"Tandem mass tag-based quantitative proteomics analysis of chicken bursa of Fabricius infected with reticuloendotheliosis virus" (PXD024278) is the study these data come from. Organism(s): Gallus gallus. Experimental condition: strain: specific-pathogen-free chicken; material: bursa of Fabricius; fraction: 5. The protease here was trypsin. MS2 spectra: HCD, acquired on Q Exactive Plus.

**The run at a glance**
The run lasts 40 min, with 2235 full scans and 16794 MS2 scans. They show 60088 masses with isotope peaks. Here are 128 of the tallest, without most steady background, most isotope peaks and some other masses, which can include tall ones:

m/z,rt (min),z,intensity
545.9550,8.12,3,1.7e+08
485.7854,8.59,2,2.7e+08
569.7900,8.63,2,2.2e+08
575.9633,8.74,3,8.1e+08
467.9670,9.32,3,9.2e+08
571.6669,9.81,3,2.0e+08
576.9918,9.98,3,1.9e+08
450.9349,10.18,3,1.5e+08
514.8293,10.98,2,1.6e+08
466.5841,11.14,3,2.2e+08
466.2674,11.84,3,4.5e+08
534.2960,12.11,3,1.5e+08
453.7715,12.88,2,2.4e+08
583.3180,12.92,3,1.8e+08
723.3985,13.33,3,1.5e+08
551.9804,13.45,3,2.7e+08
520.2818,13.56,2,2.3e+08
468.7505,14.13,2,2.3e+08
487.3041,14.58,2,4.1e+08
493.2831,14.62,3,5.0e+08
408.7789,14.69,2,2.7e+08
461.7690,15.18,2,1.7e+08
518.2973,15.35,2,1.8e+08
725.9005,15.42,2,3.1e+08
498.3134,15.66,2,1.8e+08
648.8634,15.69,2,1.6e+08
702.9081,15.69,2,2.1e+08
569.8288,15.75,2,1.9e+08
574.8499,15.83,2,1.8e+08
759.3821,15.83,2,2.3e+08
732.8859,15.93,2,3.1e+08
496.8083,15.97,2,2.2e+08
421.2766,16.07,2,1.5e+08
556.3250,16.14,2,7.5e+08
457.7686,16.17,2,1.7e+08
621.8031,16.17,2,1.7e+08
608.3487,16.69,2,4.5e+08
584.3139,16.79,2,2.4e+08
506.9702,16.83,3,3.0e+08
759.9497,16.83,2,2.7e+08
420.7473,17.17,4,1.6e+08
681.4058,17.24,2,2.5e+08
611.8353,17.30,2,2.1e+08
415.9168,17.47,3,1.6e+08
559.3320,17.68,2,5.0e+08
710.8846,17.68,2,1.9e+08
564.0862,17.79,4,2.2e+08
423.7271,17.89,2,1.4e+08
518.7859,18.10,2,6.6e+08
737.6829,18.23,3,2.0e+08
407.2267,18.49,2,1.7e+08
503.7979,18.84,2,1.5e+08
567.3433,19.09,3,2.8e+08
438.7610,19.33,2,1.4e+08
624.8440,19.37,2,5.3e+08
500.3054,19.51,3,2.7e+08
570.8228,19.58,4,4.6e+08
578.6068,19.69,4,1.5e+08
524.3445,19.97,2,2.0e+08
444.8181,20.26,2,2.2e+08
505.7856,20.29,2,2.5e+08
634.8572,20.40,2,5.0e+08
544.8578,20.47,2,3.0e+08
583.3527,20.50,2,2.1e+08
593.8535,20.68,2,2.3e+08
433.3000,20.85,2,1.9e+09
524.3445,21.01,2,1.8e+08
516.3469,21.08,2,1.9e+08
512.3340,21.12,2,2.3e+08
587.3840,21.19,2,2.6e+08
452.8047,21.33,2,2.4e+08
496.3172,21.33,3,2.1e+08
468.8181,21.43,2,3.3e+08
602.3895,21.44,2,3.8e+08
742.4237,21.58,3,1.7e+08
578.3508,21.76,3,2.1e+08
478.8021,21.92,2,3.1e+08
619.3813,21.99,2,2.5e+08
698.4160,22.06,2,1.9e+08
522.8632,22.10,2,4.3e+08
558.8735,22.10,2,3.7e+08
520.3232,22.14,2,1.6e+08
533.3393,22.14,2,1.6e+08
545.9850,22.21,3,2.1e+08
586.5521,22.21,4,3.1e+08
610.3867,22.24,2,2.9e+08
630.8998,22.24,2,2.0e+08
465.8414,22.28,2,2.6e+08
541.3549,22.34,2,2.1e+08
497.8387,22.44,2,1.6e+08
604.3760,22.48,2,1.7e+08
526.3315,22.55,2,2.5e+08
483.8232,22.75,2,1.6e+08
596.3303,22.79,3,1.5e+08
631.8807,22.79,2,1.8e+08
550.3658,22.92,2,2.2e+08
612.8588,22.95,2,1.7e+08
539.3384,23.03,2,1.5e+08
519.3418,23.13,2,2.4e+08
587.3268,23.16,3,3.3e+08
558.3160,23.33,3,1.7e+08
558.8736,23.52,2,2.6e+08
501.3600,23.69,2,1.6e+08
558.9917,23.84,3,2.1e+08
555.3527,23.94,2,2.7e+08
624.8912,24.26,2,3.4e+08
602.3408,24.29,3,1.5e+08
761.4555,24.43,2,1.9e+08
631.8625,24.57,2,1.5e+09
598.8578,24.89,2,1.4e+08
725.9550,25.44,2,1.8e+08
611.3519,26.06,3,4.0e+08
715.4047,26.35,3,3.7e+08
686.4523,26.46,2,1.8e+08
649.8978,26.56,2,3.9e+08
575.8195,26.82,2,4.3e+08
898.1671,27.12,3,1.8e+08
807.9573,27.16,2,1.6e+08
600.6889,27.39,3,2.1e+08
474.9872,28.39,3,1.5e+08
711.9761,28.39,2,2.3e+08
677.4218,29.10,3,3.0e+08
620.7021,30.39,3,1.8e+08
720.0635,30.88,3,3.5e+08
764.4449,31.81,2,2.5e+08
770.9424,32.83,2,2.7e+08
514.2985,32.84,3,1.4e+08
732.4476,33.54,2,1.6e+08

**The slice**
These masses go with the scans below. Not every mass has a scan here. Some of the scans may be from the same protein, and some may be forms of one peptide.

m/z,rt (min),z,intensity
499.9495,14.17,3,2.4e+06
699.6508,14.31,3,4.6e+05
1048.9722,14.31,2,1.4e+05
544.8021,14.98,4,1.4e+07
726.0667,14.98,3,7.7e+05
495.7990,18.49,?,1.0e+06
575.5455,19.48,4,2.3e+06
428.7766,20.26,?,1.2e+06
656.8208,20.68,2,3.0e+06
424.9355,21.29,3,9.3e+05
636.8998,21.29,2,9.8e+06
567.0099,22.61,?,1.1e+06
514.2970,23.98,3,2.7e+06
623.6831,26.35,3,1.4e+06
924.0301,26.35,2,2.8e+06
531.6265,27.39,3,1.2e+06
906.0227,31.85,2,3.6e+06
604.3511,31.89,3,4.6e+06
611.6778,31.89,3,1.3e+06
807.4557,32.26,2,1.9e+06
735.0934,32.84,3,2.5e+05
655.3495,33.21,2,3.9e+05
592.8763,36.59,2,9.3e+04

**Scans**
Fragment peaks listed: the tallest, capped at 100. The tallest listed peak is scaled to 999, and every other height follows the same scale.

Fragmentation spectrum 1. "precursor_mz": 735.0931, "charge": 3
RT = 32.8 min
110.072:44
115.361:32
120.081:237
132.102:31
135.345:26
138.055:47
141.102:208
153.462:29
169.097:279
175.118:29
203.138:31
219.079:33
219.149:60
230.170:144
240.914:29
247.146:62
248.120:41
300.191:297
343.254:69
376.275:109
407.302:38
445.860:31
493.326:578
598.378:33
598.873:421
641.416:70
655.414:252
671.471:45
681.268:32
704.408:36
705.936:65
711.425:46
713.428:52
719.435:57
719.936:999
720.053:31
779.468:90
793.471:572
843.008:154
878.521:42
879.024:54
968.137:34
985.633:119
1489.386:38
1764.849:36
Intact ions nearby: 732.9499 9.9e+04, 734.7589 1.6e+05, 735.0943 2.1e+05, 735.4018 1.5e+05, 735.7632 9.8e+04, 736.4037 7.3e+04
Ion assignments: none
Leading candidate: unassigned

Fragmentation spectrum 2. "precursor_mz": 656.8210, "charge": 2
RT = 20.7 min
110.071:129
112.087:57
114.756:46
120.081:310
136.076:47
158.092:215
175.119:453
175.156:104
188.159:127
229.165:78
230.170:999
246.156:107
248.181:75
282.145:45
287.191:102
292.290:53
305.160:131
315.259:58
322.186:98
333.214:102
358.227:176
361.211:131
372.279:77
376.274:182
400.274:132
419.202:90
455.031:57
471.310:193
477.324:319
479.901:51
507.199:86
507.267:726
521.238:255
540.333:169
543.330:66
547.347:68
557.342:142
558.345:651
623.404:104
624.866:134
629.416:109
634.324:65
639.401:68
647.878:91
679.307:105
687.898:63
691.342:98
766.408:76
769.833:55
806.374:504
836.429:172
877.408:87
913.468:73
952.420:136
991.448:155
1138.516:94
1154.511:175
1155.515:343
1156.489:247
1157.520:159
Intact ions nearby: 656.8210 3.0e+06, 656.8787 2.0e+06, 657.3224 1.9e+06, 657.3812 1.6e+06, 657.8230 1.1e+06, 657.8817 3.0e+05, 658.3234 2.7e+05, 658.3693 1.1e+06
Ion assignments:
- y1 +R, 175.12
- y2 +F, 322.19
- y4 +AN, 507.27
- y6 +GD, 679.31
- y8 +C[+57.0215]I, 952.42
- b1 +[+229.1629]-M, 361.21
- b2 +C[+57.0215], 521.24
- b3 +I, 634.32
- b4 +G, 691.34
- b5 +D, 806.37
- b6 +A, 877.41
- b7 +N, 991.45
- b8 +F, 1138.52
- y1-17, 158.09
- y2-17, 305.16
- y3-17, 419.20
- a1, 333.21
- imm. R-17, 112.09
- imm. F, 120.08
- intact tag, 230.17
Leading candidate: [+229.1629]-MC[+57.0215]IGDANFR
Chance of being right: 99%
Next best: none in contention
Protein: GEM interacting protein (GMIP, A0A3Q2U6L6)

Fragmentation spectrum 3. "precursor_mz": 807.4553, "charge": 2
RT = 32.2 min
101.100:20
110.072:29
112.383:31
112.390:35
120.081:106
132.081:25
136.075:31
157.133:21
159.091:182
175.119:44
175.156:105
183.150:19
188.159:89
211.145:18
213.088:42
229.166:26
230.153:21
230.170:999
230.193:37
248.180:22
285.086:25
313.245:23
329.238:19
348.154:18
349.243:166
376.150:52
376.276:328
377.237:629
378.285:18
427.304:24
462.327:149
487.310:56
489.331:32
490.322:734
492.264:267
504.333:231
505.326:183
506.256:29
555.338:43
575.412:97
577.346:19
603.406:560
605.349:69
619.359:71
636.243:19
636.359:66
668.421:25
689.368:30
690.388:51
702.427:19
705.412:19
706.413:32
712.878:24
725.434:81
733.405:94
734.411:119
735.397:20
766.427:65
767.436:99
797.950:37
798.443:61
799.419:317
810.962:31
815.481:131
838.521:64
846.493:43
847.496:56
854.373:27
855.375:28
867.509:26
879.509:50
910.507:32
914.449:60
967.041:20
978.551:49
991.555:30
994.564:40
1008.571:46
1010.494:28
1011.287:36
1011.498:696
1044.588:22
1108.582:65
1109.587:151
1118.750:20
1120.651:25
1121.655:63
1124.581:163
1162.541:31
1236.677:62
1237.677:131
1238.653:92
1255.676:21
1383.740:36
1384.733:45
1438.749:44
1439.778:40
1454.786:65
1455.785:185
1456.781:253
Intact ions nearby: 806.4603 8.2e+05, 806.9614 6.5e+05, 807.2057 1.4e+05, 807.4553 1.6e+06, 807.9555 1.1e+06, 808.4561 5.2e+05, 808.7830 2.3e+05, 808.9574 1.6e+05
Ion assignments:
- y1 +K[+229.1629], 376.28
- y2 +E, 505.33
- y3 +M, 636.36
- y4 +Y, 799.42
- y5 +D, 914.45
- y6 +P, 1011.50
- y6(2+), 506.26
- y7 +L, 1124.58
- y8 +L, 1237.68
- b1 +[+229.1629]-F, 377.24
- b2 +L, 490.32
- b3 +L, 603.41
- b5 +PD, 815.48
- b6 +Y, 978.55
- b7 +M, 1109.59
- b8 +E, 1238.65
- y2-18, 487.31
- a1, 349.24
- a2, 462.33
- a3, 575.41
- parent-18(2+), 798.44
- internal LP-28, 183.15
- internal LP, 211.15
- internal PD, 213.09
- internal PDY, 376.15
- imm. F, 120.08
- imm. Y, 136.08
- intact tag, 230.17
Leading candidate: [+229.1629]-FLLPDYMEK[+229.1629]
Chance of being right: 99%
Next best: none in contention
Protein: G2/mitotic-specific cyclin-B3 (CCNB3, P39963)
Another precursor seems to contribute: [+229.1629]-PVELGLWDGPLSLSEVEQK[+229.1629]PAHPLR [z=4] - y1 175.12, b3 555.34, b4 668.42, b5 725.43, b6 838.52

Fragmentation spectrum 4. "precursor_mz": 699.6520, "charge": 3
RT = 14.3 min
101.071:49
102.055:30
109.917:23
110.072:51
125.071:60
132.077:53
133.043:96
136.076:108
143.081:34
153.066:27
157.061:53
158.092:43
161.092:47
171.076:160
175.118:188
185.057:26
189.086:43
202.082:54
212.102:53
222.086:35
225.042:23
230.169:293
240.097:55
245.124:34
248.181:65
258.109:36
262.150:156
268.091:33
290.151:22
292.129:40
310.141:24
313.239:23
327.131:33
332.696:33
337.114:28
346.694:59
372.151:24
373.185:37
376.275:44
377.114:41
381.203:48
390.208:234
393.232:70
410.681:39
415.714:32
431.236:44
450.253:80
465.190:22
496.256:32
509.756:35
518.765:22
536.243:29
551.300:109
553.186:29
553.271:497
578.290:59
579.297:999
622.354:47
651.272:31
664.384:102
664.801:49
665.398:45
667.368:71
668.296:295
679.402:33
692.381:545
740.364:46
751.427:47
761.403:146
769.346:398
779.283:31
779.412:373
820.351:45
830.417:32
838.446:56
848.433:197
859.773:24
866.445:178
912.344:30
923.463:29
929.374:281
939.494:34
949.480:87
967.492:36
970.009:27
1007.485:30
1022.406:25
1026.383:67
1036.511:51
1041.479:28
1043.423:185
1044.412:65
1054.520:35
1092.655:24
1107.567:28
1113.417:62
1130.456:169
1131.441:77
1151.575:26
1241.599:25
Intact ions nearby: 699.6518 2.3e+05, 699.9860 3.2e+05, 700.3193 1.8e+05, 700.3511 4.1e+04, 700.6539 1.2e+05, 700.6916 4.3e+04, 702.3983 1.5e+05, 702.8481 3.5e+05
Ion assignments:
- y1 +R, 175.12
- y2 +S, 262.15
- y3 +Q, 390.21
- y4 +Y, 553.27
- y5 +D, 668.30
- y6 +T, 769.35
- y7 +C[+57.0215], 929.37
- y7(2+), 465.19
- y8 +N, 1043.42
- y9 +S, 1130.46
- b1 +[+229.1629]-Y, 393.23
- b2 +G, 450.25
- b3 +E, 579.30
- b4 +I, 692.38
- b5 +S, 779.41
- b6 +S, 866.45
- b7 +T, 967.49
- b8 +S, 1054.52
- y1-17, 158.09
- y2-17, 245.12
- y3-17, 373.19
- y4-17, 536.24
- y5-17, 651.27
- y7-17, 912.34
- y8-17, 1026.38
- y9-17, 1113.42
- b5-18, 761.40
- b6-18, 848.43
- b7-18, 949.48
- b8-18, 1036.51
- a3, 551.30
- a4, 664.38
- a6, 838.45
- a7, 939.49
- internal ST-28, 161.09
- internal ST-18, 171.08
- internal ST, 189.09
- internal SN, 202.08
- internal YQ, 292.13
- internal C[+57.0215]TD, 377.11
- imm. Q, 101.07
- imm. E, 102.06
- imm. C(cam), 133.04
- imm. Y, 136.08
- intact tag, 230.17
Leading candidate: [+229.1629]-YGEISSTSNC[+57.0215]TDYQSR
Chance of being right: 99%
Next best: none in contention
Protein: Serine--tRNA ligase, mitochondrial (SARS2, A0A8V0Y8M6)

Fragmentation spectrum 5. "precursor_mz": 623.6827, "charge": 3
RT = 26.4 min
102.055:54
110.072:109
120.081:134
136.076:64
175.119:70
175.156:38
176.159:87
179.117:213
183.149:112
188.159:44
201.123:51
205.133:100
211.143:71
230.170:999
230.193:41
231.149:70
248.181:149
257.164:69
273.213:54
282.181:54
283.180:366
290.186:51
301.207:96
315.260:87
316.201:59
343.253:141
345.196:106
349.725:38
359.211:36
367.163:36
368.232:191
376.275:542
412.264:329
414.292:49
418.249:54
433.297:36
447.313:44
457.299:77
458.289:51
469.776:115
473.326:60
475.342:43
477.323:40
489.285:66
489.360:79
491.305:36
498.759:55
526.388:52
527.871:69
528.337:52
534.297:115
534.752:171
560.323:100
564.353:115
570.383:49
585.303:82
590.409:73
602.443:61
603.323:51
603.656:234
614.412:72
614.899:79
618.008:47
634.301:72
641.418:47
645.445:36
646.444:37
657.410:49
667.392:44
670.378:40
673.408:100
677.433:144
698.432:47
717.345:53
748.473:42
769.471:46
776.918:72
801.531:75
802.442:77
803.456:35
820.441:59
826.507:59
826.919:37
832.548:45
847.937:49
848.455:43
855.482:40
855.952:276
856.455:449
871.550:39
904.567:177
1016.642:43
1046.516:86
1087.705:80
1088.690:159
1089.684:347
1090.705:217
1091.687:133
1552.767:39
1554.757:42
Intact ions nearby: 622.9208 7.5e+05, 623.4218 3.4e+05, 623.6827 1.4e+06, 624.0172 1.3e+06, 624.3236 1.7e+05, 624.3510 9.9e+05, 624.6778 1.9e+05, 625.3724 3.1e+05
Ion assignments:
- y1 +K[+229.1629], 376.28
- y2 +L, 489.36
- y3 +I, 602.44
- y5 +AQ, 801.53
- y6(2+) +D[+21.9819], 469.78
- y7(2+) +E, 534.30
- y12(2+), 776.92
- b2 +[+229.1629]-ST, 418.25
- b3 +A, 489.29
- b4 +A, 560.32
- b5 +L, 673.41
- b6 +E, 802.44
- parent-17(3+), 618.01
- imm. E, 102.06
- intact tag, 230.17
Leading candidate: [+229.1629]-STAALEEDAQILK[+229.1629] with a sodium ion in place of a proton (+21.982 Da) (unlocalised)
Chance of being right: 40%
Next best: none in contention
Protein: Rho guanine nucleotide exchange factor 6 (ARHGEF6, Q5ZLR6), if the peptide is right

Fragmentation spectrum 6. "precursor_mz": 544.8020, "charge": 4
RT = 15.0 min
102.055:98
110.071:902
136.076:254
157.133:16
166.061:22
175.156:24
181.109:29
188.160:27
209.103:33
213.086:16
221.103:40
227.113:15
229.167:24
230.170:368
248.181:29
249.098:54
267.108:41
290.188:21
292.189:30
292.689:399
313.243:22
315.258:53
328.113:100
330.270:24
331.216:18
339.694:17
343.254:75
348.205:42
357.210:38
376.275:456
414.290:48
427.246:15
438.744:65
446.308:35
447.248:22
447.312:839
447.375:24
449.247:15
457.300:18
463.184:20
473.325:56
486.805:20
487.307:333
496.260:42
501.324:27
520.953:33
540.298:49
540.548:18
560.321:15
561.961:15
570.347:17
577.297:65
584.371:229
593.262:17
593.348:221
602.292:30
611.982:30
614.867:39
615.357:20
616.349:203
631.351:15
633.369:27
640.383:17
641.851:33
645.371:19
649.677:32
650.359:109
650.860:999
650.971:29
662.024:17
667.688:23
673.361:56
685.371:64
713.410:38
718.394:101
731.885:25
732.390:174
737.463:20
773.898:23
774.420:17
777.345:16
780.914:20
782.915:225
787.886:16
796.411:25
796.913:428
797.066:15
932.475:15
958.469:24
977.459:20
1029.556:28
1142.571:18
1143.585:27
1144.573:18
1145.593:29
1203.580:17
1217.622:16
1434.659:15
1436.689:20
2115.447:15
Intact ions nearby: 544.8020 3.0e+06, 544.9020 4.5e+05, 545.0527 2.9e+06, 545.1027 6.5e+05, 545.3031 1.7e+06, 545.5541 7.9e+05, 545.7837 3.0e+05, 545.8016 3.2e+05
Ion assignments:
- y1 +K[+229.1629], 376.28
- y2 +A, 447.31
- y3 +H, 584.37
- y3(2+), 292.69
- y4 +E, 713.41
- y4(2+), 357.21
- y5(2+) +Y, 438.74
- y6(2+) +D, 496.26
- y8 +PD, 1203.58
- y8(2+), 602.29
- y9(3+) +K[+229.1629], 520.95
- y12(3+) +ASD, 611.98
- b1 +[+229.1629]-L, 343.25
- b2 +A, 414.29
- b3 +S, 501.32
- b4 +D, 616.35
- b5(2+) +K[+229.1629], 487.31
- b7(2+) +PD, 593.35
- b8(2+) +D, 650.86
- b9(2+) +Y, 732.39
- b10(2+) +E, 796.91
- b11(3+) +H, 577.30
- y4-18(2+), 348.21
- b8-18(2+), 641.85
- a1, 315.26
- a3, 473.33
- parent-18(4+), 540.30
- parent-17(4+), 540.55
- internal HA-28, 181.11
- internal HA, 209.10
- internal PD, 213.09
- internal EH-18, 249.10
- internal EH, 267.11
- internal PDD, 328.11
- internal SDK[+229.1629], 560.32
- internal DK[+229.1629]P, 570.35
- internal DK[+229.1629]PD, 685.37
- imm. E, 102.06
- imm. H, 110.07
- imm. Y, 136.08
- intact tag, 230.17
Leading candidate: [+229.1629]-LASDK[+229.1629]PDDYEHAK[+229.1629]
Chance of being right: 99%
Next best: none in contention
Protein: mRNA (guanine-N(7))-methyltransferase (RNMT, A0A8V0XB54)

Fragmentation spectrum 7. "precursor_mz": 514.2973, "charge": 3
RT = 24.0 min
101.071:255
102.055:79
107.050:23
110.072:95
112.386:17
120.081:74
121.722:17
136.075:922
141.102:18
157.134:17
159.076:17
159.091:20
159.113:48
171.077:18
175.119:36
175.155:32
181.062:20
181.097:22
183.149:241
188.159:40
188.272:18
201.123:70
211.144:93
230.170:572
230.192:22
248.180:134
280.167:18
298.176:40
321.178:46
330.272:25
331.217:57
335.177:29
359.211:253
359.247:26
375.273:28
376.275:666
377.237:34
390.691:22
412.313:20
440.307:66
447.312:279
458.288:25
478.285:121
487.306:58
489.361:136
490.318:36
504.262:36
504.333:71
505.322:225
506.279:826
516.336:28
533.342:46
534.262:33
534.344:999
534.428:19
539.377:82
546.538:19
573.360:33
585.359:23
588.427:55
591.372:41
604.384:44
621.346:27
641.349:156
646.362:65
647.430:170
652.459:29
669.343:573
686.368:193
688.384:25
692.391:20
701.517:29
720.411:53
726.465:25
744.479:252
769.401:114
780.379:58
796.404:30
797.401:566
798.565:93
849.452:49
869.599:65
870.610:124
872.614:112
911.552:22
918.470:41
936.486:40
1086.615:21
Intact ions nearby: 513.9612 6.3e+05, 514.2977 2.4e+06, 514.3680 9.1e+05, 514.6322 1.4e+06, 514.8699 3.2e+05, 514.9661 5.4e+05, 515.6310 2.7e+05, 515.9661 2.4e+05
Ion assignments:
- y1 +K[+229.1629], 376.28
- y2 +A, 447.31
- y3 +S, 534.34
- y4 +L, 647.43
- y5 +P, 744.48
- b1 +[+229.1629]-E, 359.21
- b2 +F, 506.28
- b3 +Y, 669.34
- b4 +Q, 797.40
- y1-17, 359.25
- y3-18, 516.34
- y5-18, 726.47
- b4-17, 780.38
- a1, 331.22
- a2, 478.29
- a3, 641.35
- a4, 769.40
- internal SA, 159.08
- internal PL-28, 183.15
- internal LS, 201.12
- internal PL, 211.14
- internal PLS-18, 280.17
- internal PLS, 298.18
- imm. Q, 101.07
- imm. E, 102.06
- imm. F, 120.08
- imm. Y, 136.08
- intact tag, 230.17
Leading candidate: [+229.1629]-EFYQPLSAK[+229.1629]
Chance of being right: 99%
Next best: none in contention
Protein: GEM interacting protein (GMIP, A0A3Q2U6L6)

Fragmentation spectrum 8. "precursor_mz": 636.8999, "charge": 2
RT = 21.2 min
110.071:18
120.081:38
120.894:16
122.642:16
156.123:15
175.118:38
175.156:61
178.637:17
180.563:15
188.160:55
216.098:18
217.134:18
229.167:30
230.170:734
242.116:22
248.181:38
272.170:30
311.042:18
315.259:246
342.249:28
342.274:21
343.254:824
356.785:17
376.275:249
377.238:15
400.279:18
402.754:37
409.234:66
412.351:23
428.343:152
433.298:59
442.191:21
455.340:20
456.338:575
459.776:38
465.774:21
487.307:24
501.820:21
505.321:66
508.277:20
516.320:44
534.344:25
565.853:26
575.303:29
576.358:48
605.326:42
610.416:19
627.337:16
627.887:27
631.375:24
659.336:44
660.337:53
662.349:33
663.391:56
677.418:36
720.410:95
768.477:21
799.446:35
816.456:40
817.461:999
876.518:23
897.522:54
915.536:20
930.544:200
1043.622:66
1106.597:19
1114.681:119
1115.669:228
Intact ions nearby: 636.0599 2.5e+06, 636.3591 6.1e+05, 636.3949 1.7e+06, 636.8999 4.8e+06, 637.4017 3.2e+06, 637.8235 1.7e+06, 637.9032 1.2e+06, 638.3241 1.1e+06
Ion assignments:
- y1 +K[+229.1629], 376.28
- y2 +E, 505.32
- y3 +A, 576.36
- y4 +S, 663.39
- y5 +G, 720.41
- y6 +P, 817.46
- y6(2+), 409.23
- y7 +L, 930.54
- y7(2+), 465.77
- b1 +[+229.1629]-L, 343.25
- b2 +L, 456.34
- b4 +PG, 610.42
- b6 +SA, 768.48
- b7 +E, 897.52
- y2-18, 487.31
- y6-18, 799.45
- a1, 315.26
- a2, 428.34
- parent-18(2+), 627.89
- internal GSA, 216.10
- internal PGS, 242.12
- internal PGSAE, 442.19
- intact tag, 230.17
Leading candidate: [+229.1629]-LLPGSAEK[+229.1629]
Chance of being right: 99%
Next best: none in contention
Protein: Rho guanine nucleotide exchange factor 6 (ARHGEF6, Q5ZLR6)

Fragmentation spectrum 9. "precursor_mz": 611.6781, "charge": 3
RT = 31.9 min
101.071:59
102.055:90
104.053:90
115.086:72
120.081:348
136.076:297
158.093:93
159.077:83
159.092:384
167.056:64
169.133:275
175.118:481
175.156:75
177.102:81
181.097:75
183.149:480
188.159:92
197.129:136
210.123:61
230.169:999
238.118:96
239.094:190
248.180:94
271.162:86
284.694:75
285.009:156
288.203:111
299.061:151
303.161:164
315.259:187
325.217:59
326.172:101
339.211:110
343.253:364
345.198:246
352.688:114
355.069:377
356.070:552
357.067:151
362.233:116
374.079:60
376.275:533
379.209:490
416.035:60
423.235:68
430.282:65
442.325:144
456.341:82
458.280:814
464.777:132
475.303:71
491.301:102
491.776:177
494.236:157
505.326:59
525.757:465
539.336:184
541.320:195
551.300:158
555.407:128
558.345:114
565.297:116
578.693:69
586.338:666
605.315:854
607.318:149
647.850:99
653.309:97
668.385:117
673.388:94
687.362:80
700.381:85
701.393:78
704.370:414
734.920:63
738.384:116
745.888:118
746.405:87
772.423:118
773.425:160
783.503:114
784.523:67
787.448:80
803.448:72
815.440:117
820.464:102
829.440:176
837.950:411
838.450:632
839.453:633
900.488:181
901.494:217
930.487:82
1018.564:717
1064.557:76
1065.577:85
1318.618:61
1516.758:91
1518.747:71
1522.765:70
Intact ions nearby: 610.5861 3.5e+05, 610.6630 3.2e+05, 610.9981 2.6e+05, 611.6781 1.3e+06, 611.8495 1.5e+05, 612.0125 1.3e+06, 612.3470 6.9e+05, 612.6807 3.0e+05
Ion assignments:
- y1 +K[+229.1629], 376.28
- y2 +Y, 539.34
- y4 +LE[+21.9819], 803.45
- y6(2+) +C[+57.0215]S, 525.76
- y10(2+), 745.89
- b1 +[+229.1629]-I, 343.25
- b2 +V, 442.33
- b3 +L, 555.41
- b5 +LD, 783.50
- y9-18(2+), 687.36
- a1, 315.26
- imm. Y, 136.08
- intact tag, 230.17
Leading candidate: [+229.1629]-IVLLDC[+57.0215]SLEYK[+229.1629] with a sodium ion in place of a proton (+21.982 Da) (unlocalised)
Chance of being right: 40%
Next best: none in contention
Protein: T-complex protein 1 subunit gamma (CCT3, A0A8V1ACX6), if the peptide is right

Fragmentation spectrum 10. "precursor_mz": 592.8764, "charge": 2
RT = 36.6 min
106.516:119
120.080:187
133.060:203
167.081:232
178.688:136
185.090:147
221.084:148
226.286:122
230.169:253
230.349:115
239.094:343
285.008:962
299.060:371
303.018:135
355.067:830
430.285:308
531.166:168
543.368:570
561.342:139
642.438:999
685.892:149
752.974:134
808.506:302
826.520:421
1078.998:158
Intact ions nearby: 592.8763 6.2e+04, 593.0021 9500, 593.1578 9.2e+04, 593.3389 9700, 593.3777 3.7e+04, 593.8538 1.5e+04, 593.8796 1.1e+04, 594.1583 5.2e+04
Ion assignments:
- y1 +N, 133.06
- b2 +[+229.1629]-LS, 430.29
- b3 +L, 543.37
- b4 +V, 642.44
- b6 +PS, 826.52
- b6-18, 808.51
- intact tag, 230.17
Leading candidate: [+229.1629]-LSLVPSLLN
Chance of being right: 85%
Next best: none in contention
Protein: Coiled-coil serine rich protein 1 (CCSER1, A0A1D5PLD1)

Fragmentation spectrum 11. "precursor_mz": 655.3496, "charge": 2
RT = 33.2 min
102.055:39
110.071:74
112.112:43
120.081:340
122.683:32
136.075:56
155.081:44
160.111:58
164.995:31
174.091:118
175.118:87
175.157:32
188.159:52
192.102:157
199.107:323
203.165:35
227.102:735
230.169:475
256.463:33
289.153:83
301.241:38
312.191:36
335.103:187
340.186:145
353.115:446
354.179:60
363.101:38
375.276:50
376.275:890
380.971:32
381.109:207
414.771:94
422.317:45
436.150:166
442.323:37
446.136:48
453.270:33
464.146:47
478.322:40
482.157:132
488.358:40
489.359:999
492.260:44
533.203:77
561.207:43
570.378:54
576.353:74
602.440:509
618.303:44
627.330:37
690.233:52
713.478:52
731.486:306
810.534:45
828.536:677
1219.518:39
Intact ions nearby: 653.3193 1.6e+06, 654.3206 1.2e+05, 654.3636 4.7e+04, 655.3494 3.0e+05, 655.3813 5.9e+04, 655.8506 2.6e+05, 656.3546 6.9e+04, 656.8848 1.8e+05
Ion assignments: none
Leading candidate: unidentified

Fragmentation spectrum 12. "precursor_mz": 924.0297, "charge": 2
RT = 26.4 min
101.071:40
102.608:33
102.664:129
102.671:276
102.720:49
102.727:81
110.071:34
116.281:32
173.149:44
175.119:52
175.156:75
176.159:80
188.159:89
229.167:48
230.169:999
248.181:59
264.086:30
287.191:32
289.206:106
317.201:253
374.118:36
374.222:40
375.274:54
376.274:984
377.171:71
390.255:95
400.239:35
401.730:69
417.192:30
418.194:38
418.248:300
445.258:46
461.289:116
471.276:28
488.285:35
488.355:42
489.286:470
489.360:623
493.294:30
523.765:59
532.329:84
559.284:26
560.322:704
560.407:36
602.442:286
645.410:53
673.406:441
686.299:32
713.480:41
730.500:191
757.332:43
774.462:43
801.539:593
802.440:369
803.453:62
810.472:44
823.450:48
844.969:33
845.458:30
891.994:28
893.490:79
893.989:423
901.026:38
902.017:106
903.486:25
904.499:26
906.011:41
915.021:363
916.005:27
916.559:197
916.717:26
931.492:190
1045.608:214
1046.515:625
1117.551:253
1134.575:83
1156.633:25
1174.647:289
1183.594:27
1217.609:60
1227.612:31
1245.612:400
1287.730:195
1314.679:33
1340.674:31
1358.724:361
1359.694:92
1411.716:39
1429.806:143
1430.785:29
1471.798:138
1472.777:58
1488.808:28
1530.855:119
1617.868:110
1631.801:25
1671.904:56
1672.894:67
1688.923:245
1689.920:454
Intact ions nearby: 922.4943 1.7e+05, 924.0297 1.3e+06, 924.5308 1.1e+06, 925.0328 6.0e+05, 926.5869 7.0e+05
Ion assignments:
- y1 +K[+229.1629], 376.27
- y2 +L, 489.36
- y3 +I, 602.44
- y4 +Q, 730.50
- y5 +A, 801.54
- y6 +D, 916.56
- y7 +E, 1045.61
- y8 +E, 1174.65
- y9 +L, 1287.73
- y11 +AA, 1429.81
- y12 +T, 1530.86
- b1 +[+229.1629]-S, 317.20
- b2 +T, 418.25
- b3 +A, 489.29
- b4 +A, 560.32
- b5 +L, 673.41
- b6 +E, 802.44
- b7 +E, 931.49
- b8 +D, 1046.52
- b9 +A, 1117.55
- b10 +Q, 1245.61
- y4-17, 713.48
- y8-18, 1156.63
- b2-18, 400.24
- b3-18, 471.28
- b10-18, 1227.61
- b11-18, 1340.67
- a1, 289.21
- a2, 390.26
- a3, 461.29
- a4, 532.33
- a5, 645.41
- a10, 1217.61
- parent-18(2+), 915.02
- internal EED, 374.12
- imm. Q, 101.07
- intact tag, 230.17
Leading candidate: [+229.1629]-STAALEEDAQILK[+229.1629]
Chance of being right: 99%
Next best: none in contention
Protein: Rho guanine nucleotide exchange factor 6 (ARHGEF6, Q5ZLR6)

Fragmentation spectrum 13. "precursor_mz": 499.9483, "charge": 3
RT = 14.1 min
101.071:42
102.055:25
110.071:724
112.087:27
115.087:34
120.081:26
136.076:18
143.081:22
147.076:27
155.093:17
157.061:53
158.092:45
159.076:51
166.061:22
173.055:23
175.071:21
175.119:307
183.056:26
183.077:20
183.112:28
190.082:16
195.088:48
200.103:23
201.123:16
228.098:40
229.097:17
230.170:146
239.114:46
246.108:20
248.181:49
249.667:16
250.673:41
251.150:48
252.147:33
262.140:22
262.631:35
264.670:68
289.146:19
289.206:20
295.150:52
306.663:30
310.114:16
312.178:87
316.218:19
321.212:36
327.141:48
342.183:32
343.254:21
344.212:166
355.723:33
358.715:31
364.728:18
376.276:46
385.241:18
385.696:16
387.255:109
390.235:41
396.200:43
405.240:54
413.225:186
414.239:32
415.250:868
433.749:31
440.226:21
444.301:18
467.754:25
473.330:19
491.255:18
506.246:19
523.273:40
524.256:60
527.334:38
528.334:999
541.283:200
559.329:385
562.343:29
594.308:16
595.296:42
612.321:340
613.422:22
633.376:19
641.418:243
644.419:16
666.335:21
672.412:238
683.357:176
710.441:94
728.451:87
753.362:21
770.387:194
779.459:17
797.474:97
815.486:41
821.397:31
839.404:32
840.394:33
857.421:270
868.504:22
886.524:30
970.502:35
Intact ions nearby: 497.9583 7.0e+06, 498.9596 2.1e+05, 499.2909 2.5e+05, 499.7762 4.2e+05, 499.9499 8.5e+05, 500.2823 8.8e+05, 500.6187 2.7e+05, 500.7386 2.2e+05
Ion assignments:
- y1 +R, 175.12
- y2 +H, 312.18
- y3 +T, 413.23
- y4 +Q, 541.28
- y5 +A, 612.32
- y5(2+), 306.66
- y6 +A, 683.36
- y6(2+), 342.18
- y7 +S, 770.39
- y7(2+), 385.70
- y8 +S, 857.42
- y9 +L, 970.50
- b1 +[+229.1629]-N, 344.21
- b2 +A, 415.25
- b3 +L, 528.33
- b4 +L, 641.42
- b5 +S, 728.45
- b6 +S, 815.49
- b7 +A, 886.52
- y1-17, 158.09
- y2-17, 295.15
- y3-17, 396.20
- y4-18, 523.27
- y4-17, 524.26
- y4-18(2+), 262.14
- y4-17(2+), 262.63
- y5-18, 594.31
- y5-17, 595.30
- y6-17, 666.34
- y7-17, 753.36
- y8-18, 839.40
- y8-17, 840.39
- b5-18, 710.44
- b6-18, 797.47
- b7-18, 868.50
- a1, 316.22
- a2, 387.26
- a4, 613.42
- internal AA-28, 115.09
- internal AA, 143.08
- internal SS-28, 147.08
- internal SS-18, 157.06
- internal SA, 159.08
- internal SS, 175.07
- internal LS-18, 183.11
- internal AQ, 200.10
- internal LS, 201.12
- internal SSA-18, 228.10
- internal TH, 239.11
- internal SSA, 246.11
- internal ALLS, 385.24
- imm. Q, 101.07
- imm. H, 110.07
- imm. R-17, 112.09
- intact tag, 230.17
Leading candidate: [+229.1629]-NALLSSAAQTHR
Chance of being right: 99%
Next best: none in contention
Protein: GEM interacting protein (GMIP, A0A3Q2U6L6)

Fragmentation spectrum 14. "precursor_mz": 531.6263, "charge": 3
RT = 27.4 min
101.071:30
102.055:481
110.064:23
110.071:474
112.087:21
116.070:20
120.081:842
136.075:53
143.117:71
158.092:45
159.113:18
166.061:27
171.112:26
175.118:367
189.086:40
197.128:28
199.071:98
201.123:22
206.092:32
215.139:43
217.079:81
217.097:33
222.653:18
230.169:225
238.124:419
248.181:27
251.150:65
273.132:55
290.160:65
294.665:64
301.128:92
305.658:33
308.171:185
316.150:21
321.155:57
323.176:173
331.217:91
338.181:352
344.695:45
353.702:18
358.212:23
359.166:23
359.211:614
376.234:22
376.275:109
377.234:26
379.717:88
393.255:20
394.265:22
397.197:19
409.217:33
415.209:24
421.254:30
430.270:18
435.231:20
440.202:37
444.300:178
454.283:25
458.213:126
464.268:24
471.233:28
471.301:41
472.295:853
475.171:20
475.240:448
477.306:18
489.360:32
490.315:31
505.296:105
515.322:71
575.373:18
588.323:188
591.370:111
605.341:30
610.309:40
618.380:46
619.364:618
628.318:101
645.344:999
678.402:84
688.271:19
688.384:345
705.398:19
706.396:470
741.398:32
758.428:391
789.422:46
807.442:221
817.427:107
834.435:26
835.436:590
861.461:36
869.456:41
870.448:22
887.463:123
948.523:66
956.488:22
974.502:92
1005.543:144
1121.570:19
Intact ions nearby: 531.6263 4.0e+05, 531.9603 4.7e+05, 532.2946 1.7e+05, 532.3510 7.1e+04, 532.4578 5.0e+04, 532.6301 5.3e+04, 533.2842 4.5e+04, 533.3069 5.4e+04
Ion assignments:
- y1 +R, 175.12
- y2 +Y, 338.18
- y3 +H, 475.24
- y3(2+), 238.12
- y4 +L, 588.32
- y4(2+), 294.67
- y5 +G, 645.34
- y5(2+), 323.18
- y6 +L, 758.43
- y6(2+), 379.72
- y7 +E, 887.46
- y8 +S, 974.50
- y9 +F, 1121.57
- b1 +[+229.1629]-E, 359.21
- b2 +I, 472.30
- b3 +F, 619.36
- b4 +S, 706.40
- b5 +E, 835.44
- b6 +L, 948.52
- b7 +G, 1005.54
- y1-17, 158.09
- y2-17, 321.16
- y3-17, 458.21
- y5-17, 628.32
- y6-17, 741.40
- y7-18, 869.46
- y7-17, 870.45
- y7-18(2+), 435.23
- y8-18, 956.49
- b2-18, 454.28
- b4-18, 688.38
- b5-18, 817.43
- a1, 331.22
- a2, 444.30
- a3, 591.37
- a4, 678.40
- a5, 807.44
- internal LG-28, 143.12
- internal LG, 171.11
- internal SE-28, 189.09
- internal SE-18, 199.07
- internal SE, 217.08
- internal LH, 251.15
- internal HY-28, 273.13
- internal HY, 301.13
- internal GLH, 308.17
- internal LGLH, 421.25
- internal GLHY, 471.23
- imm. E, 102.06
- imm. H, 110.07
- imm. R-17, 112.09
- imm. F, 120.08
- imm. Y, 136.08
- intact tag, 230.17
Leading candidate: [+229.1629]-EIFSELGLHYR
Chance of being right: 99%
Next best: none in contention
Protein: Serine--tRNA ligase, mitochondrial (SARS2, A0A8V0Y8M6)

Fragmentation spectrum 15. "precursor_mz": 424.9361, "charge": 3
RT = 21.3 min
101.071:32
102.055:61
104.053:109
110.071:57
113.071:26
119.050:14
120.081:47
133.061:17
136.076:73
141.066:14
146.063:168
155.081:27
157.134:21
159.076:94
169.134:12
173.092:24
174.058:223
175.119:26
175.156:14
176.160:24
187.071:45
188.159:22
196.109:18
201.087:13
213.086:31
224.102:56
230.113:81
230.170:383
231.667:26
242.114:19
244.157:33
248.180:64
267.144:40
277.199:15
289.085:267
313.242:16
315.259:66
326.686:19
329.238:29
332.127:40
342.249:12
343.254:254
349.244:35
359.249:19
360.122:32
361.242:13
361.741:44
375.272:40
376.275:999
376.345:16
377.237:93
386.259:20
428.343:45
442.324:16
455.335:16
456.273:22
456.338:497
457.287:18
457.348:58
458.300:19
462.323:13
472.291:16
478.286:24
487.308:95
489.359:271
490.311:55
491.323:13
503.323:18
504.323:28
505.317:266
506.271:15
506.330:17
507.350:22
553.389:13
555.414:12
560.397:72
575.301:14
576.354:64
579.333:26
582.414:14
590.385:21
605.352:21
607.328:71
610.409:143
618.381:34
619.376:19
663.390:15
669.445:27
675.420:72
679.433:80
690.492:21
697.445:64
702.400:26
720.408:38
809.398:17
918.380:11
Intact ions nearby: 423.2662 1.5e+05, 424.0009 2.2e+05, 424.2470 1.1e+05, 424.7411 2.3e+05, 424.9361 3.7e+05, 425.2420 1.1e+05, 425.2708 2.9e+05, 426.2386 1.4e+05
Same neutral mass as scan 8, at another charge and at about the same time. Shared peaks include scan 8's b1, b2, b4, y1, y2, y3, y4 and y5.
Ion assignments:
- y1 +K[+229.1629], 376.28
- y2 +E, 505.32
- y3 +A, 576.35
- y4 +S, 663.39
- y5 +G, 720.41
- b1 +[+229.1629]-L, 343.25
- b2 +L, 456.34
- b3 +P, 553.39
- b4 +G, 610.41
- b5 +S, 697.45
- y1-17, 359.25
- y2-18, 487.31
- y2-18(2+), 244.16
- y5-18, 702.40
- b5-18, 679.43
- a1, 315.26
- a2, 428.34
- a4, 582.41
- a5, 669.45
- internal SA-18, 141.07
- internal PG, 155.08
- internal SA, 159.08
- internal AE-28, 173.09
- internal AE, 201.09
- internal PGS-18, 224.10
- internal PGS, 242.11
- imm. E, 102.06
- intact tag, 230.17
Leading candidate: [+229.1629]-LLPGSAEK[+229.1629]
Chance of being right: 99%
Next best: none in contention
Protein: Rho guanine nucleotide exchange factor 6 (ARHGEF6, Q5ZLR6)

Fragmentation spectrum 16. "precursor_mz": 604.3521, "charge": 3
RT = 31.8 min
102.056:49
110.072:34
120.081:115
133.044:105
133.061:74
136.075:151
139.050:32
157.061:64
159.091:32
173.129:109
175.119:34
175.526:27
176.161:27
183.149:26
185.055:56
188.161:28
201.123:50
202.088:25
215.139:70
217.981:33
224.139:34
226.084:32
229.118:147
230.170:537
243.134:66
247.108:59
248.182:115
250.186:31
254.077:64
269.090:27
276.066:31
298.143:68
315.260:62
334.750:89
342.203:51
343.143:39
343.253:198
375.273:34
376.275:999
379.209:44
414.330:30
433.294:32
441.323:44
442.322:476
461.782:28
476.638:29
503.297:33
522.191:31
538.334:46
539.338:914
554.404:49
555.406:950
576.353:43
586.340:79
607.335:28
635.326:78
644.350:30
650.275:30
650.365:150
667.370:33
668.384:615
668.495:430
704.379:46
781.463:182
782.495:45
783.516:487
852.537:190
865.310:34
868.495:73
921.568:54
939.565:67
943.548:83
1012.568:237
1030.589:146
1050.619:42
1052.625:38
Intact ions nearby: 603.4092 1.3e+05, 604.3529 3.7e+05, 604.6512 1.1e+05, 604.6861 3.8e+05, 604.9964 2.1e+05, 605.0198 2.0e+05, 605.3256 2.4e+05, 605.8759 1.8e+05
Ion assignments:
- y1 +K[+229.1629], 376.28
- y2 +Y, 539.34
- y3 +E, 668.38
- y4 +L, 781.46
- y5 +S, 868.50
- b1 +[+229.1629]-I, 343.25
- b2 +V, 442.32
- b3 +L, 555.41
- b4 +L, 668.50
- b5 +D, 783.52
- b6 +C[+57.0215], 943.55
- y3-18, 650.37
- b7-18, 1012.57
- a1, 315.26
- a2, 414.33
- internal SL-28, 173.13
- internal SL, 201.12
- internal LE-28, 215.14
- internal LD, 229.12
- internal LE, 243.13
- internal DC[+57.0215], 276.07
- internal LLD, 342.20
- imm. E, 102.06
- imm. C(cam), 133.04
- imm. Y, 136.08
- intact tag, 230.17
Leading candidate: [+229.1629]-IVLLDC[+57.0215]SLEYK[+229.1629]
Chance of being right: 99%
Next best: none in contention
Protein: T-complex protein 1 subunit gamma (CCT3, A0A8V1ACX6)

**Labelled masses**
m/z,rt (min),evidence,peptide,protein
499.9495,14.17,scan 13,[+229.1629]-NALLSSAAQTHR,GMIP
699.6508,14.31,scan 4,[+229.1629]-YGEISSTSNC[+57.0215]TDYQSR,SARS2
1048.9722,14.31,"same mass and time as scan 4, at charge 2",[+229.1629]-YGEISSTSNC[+57.0215]TDYQSR,SARS2
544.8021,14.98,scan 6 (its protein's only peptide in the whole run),[+229.1629]-LASDK[+229.1629]PDDYEHAK[+229.1629],RNMT (rests on one peptide)
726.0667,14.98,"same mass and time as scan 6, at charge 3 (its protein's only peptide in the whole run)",[+229.1629]-LASDK[+229.1629]PDDYEHAK[+229.1629],RNMT (rests on one peptide)
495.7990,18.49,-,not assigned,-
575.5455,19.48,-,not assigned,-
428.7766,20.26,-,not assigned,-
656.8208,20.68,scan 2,[+229.1629]-MC[+57.0215]IGDANFR,GMIP
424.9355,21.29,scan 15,[+229.1629]-LLPGSAEK[+229.1629],ARHGEF6
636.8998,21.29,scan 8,[+229.1629]-LLPGSAEK[+229.1629],ARHGEF6
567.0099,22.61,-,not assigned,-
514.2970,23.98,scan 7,[+229.1629]-EFYQPLSAK[+229.1629],GMIP
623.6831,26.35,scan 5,"[+229.1629]-STAALEEDAQILK[+229.1629], carrying a sodium ion in place of a proton (+21.982 Da) at an undetermined site (only a guess)","ARHGEF6, if the peptide is right"
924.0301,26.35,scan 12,[+229.1629]-STAALEEDAQILK[+229.1629],ARHGEF6
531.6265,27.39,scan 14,[+229.1629]-EIFSELGLHYR,SARS2
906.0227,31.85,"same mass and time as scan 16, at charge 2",[+229.1629]-IVLLDC[+57.0215]SLEYK[+229.1629],CCT3
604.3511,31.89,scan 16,[+229.1629]-IVLLDC[+57.0215]SLEYK[+229.1629],CCT3
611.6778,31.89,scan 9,[+229.1629]-IVLLDC[+57.0215]SLEYK[+229.1629] + a sodium ion in place of a proton (+21.982 Da) (site open) (only a guess),"CCT3, if the peptide is right"
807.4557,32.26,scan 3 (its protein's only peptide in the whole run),[+229.1629]-FLLPDYMEK[+229.1629],CCNB3 (rests on one peptide)
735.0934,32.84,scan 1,not assigned,-
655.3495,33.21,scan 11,not assigned,-
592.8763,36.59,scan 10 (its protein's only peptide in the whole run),[+229.1629]-LSLVPSLLN,CCSER1 (rests on one peptide)

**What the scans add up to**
- Scans 2, 7 and 13: 3 peptides of GEM interacting protein (GMIP, A0A3Q2U6L6). These scans cover residues 296-304, 399-407 and 609-620 of its 1112 residues.
- Scans 4 and 14: 2 peptides of Serine--tRNA ligase, mitochondrial (SARS2, A0A8V0Y8M6). These scans cover residues 373-383 and 412-427 of its 509 residues.
- Scans 8, 12 and 15: 2 peptides of Rho guanine nucleotide exchange factor 6 (ARHGEF6, Q5ZLR6). These scans cover residues 48-55 and 637-649 of its 764 residues. Scan 5 may belong here too.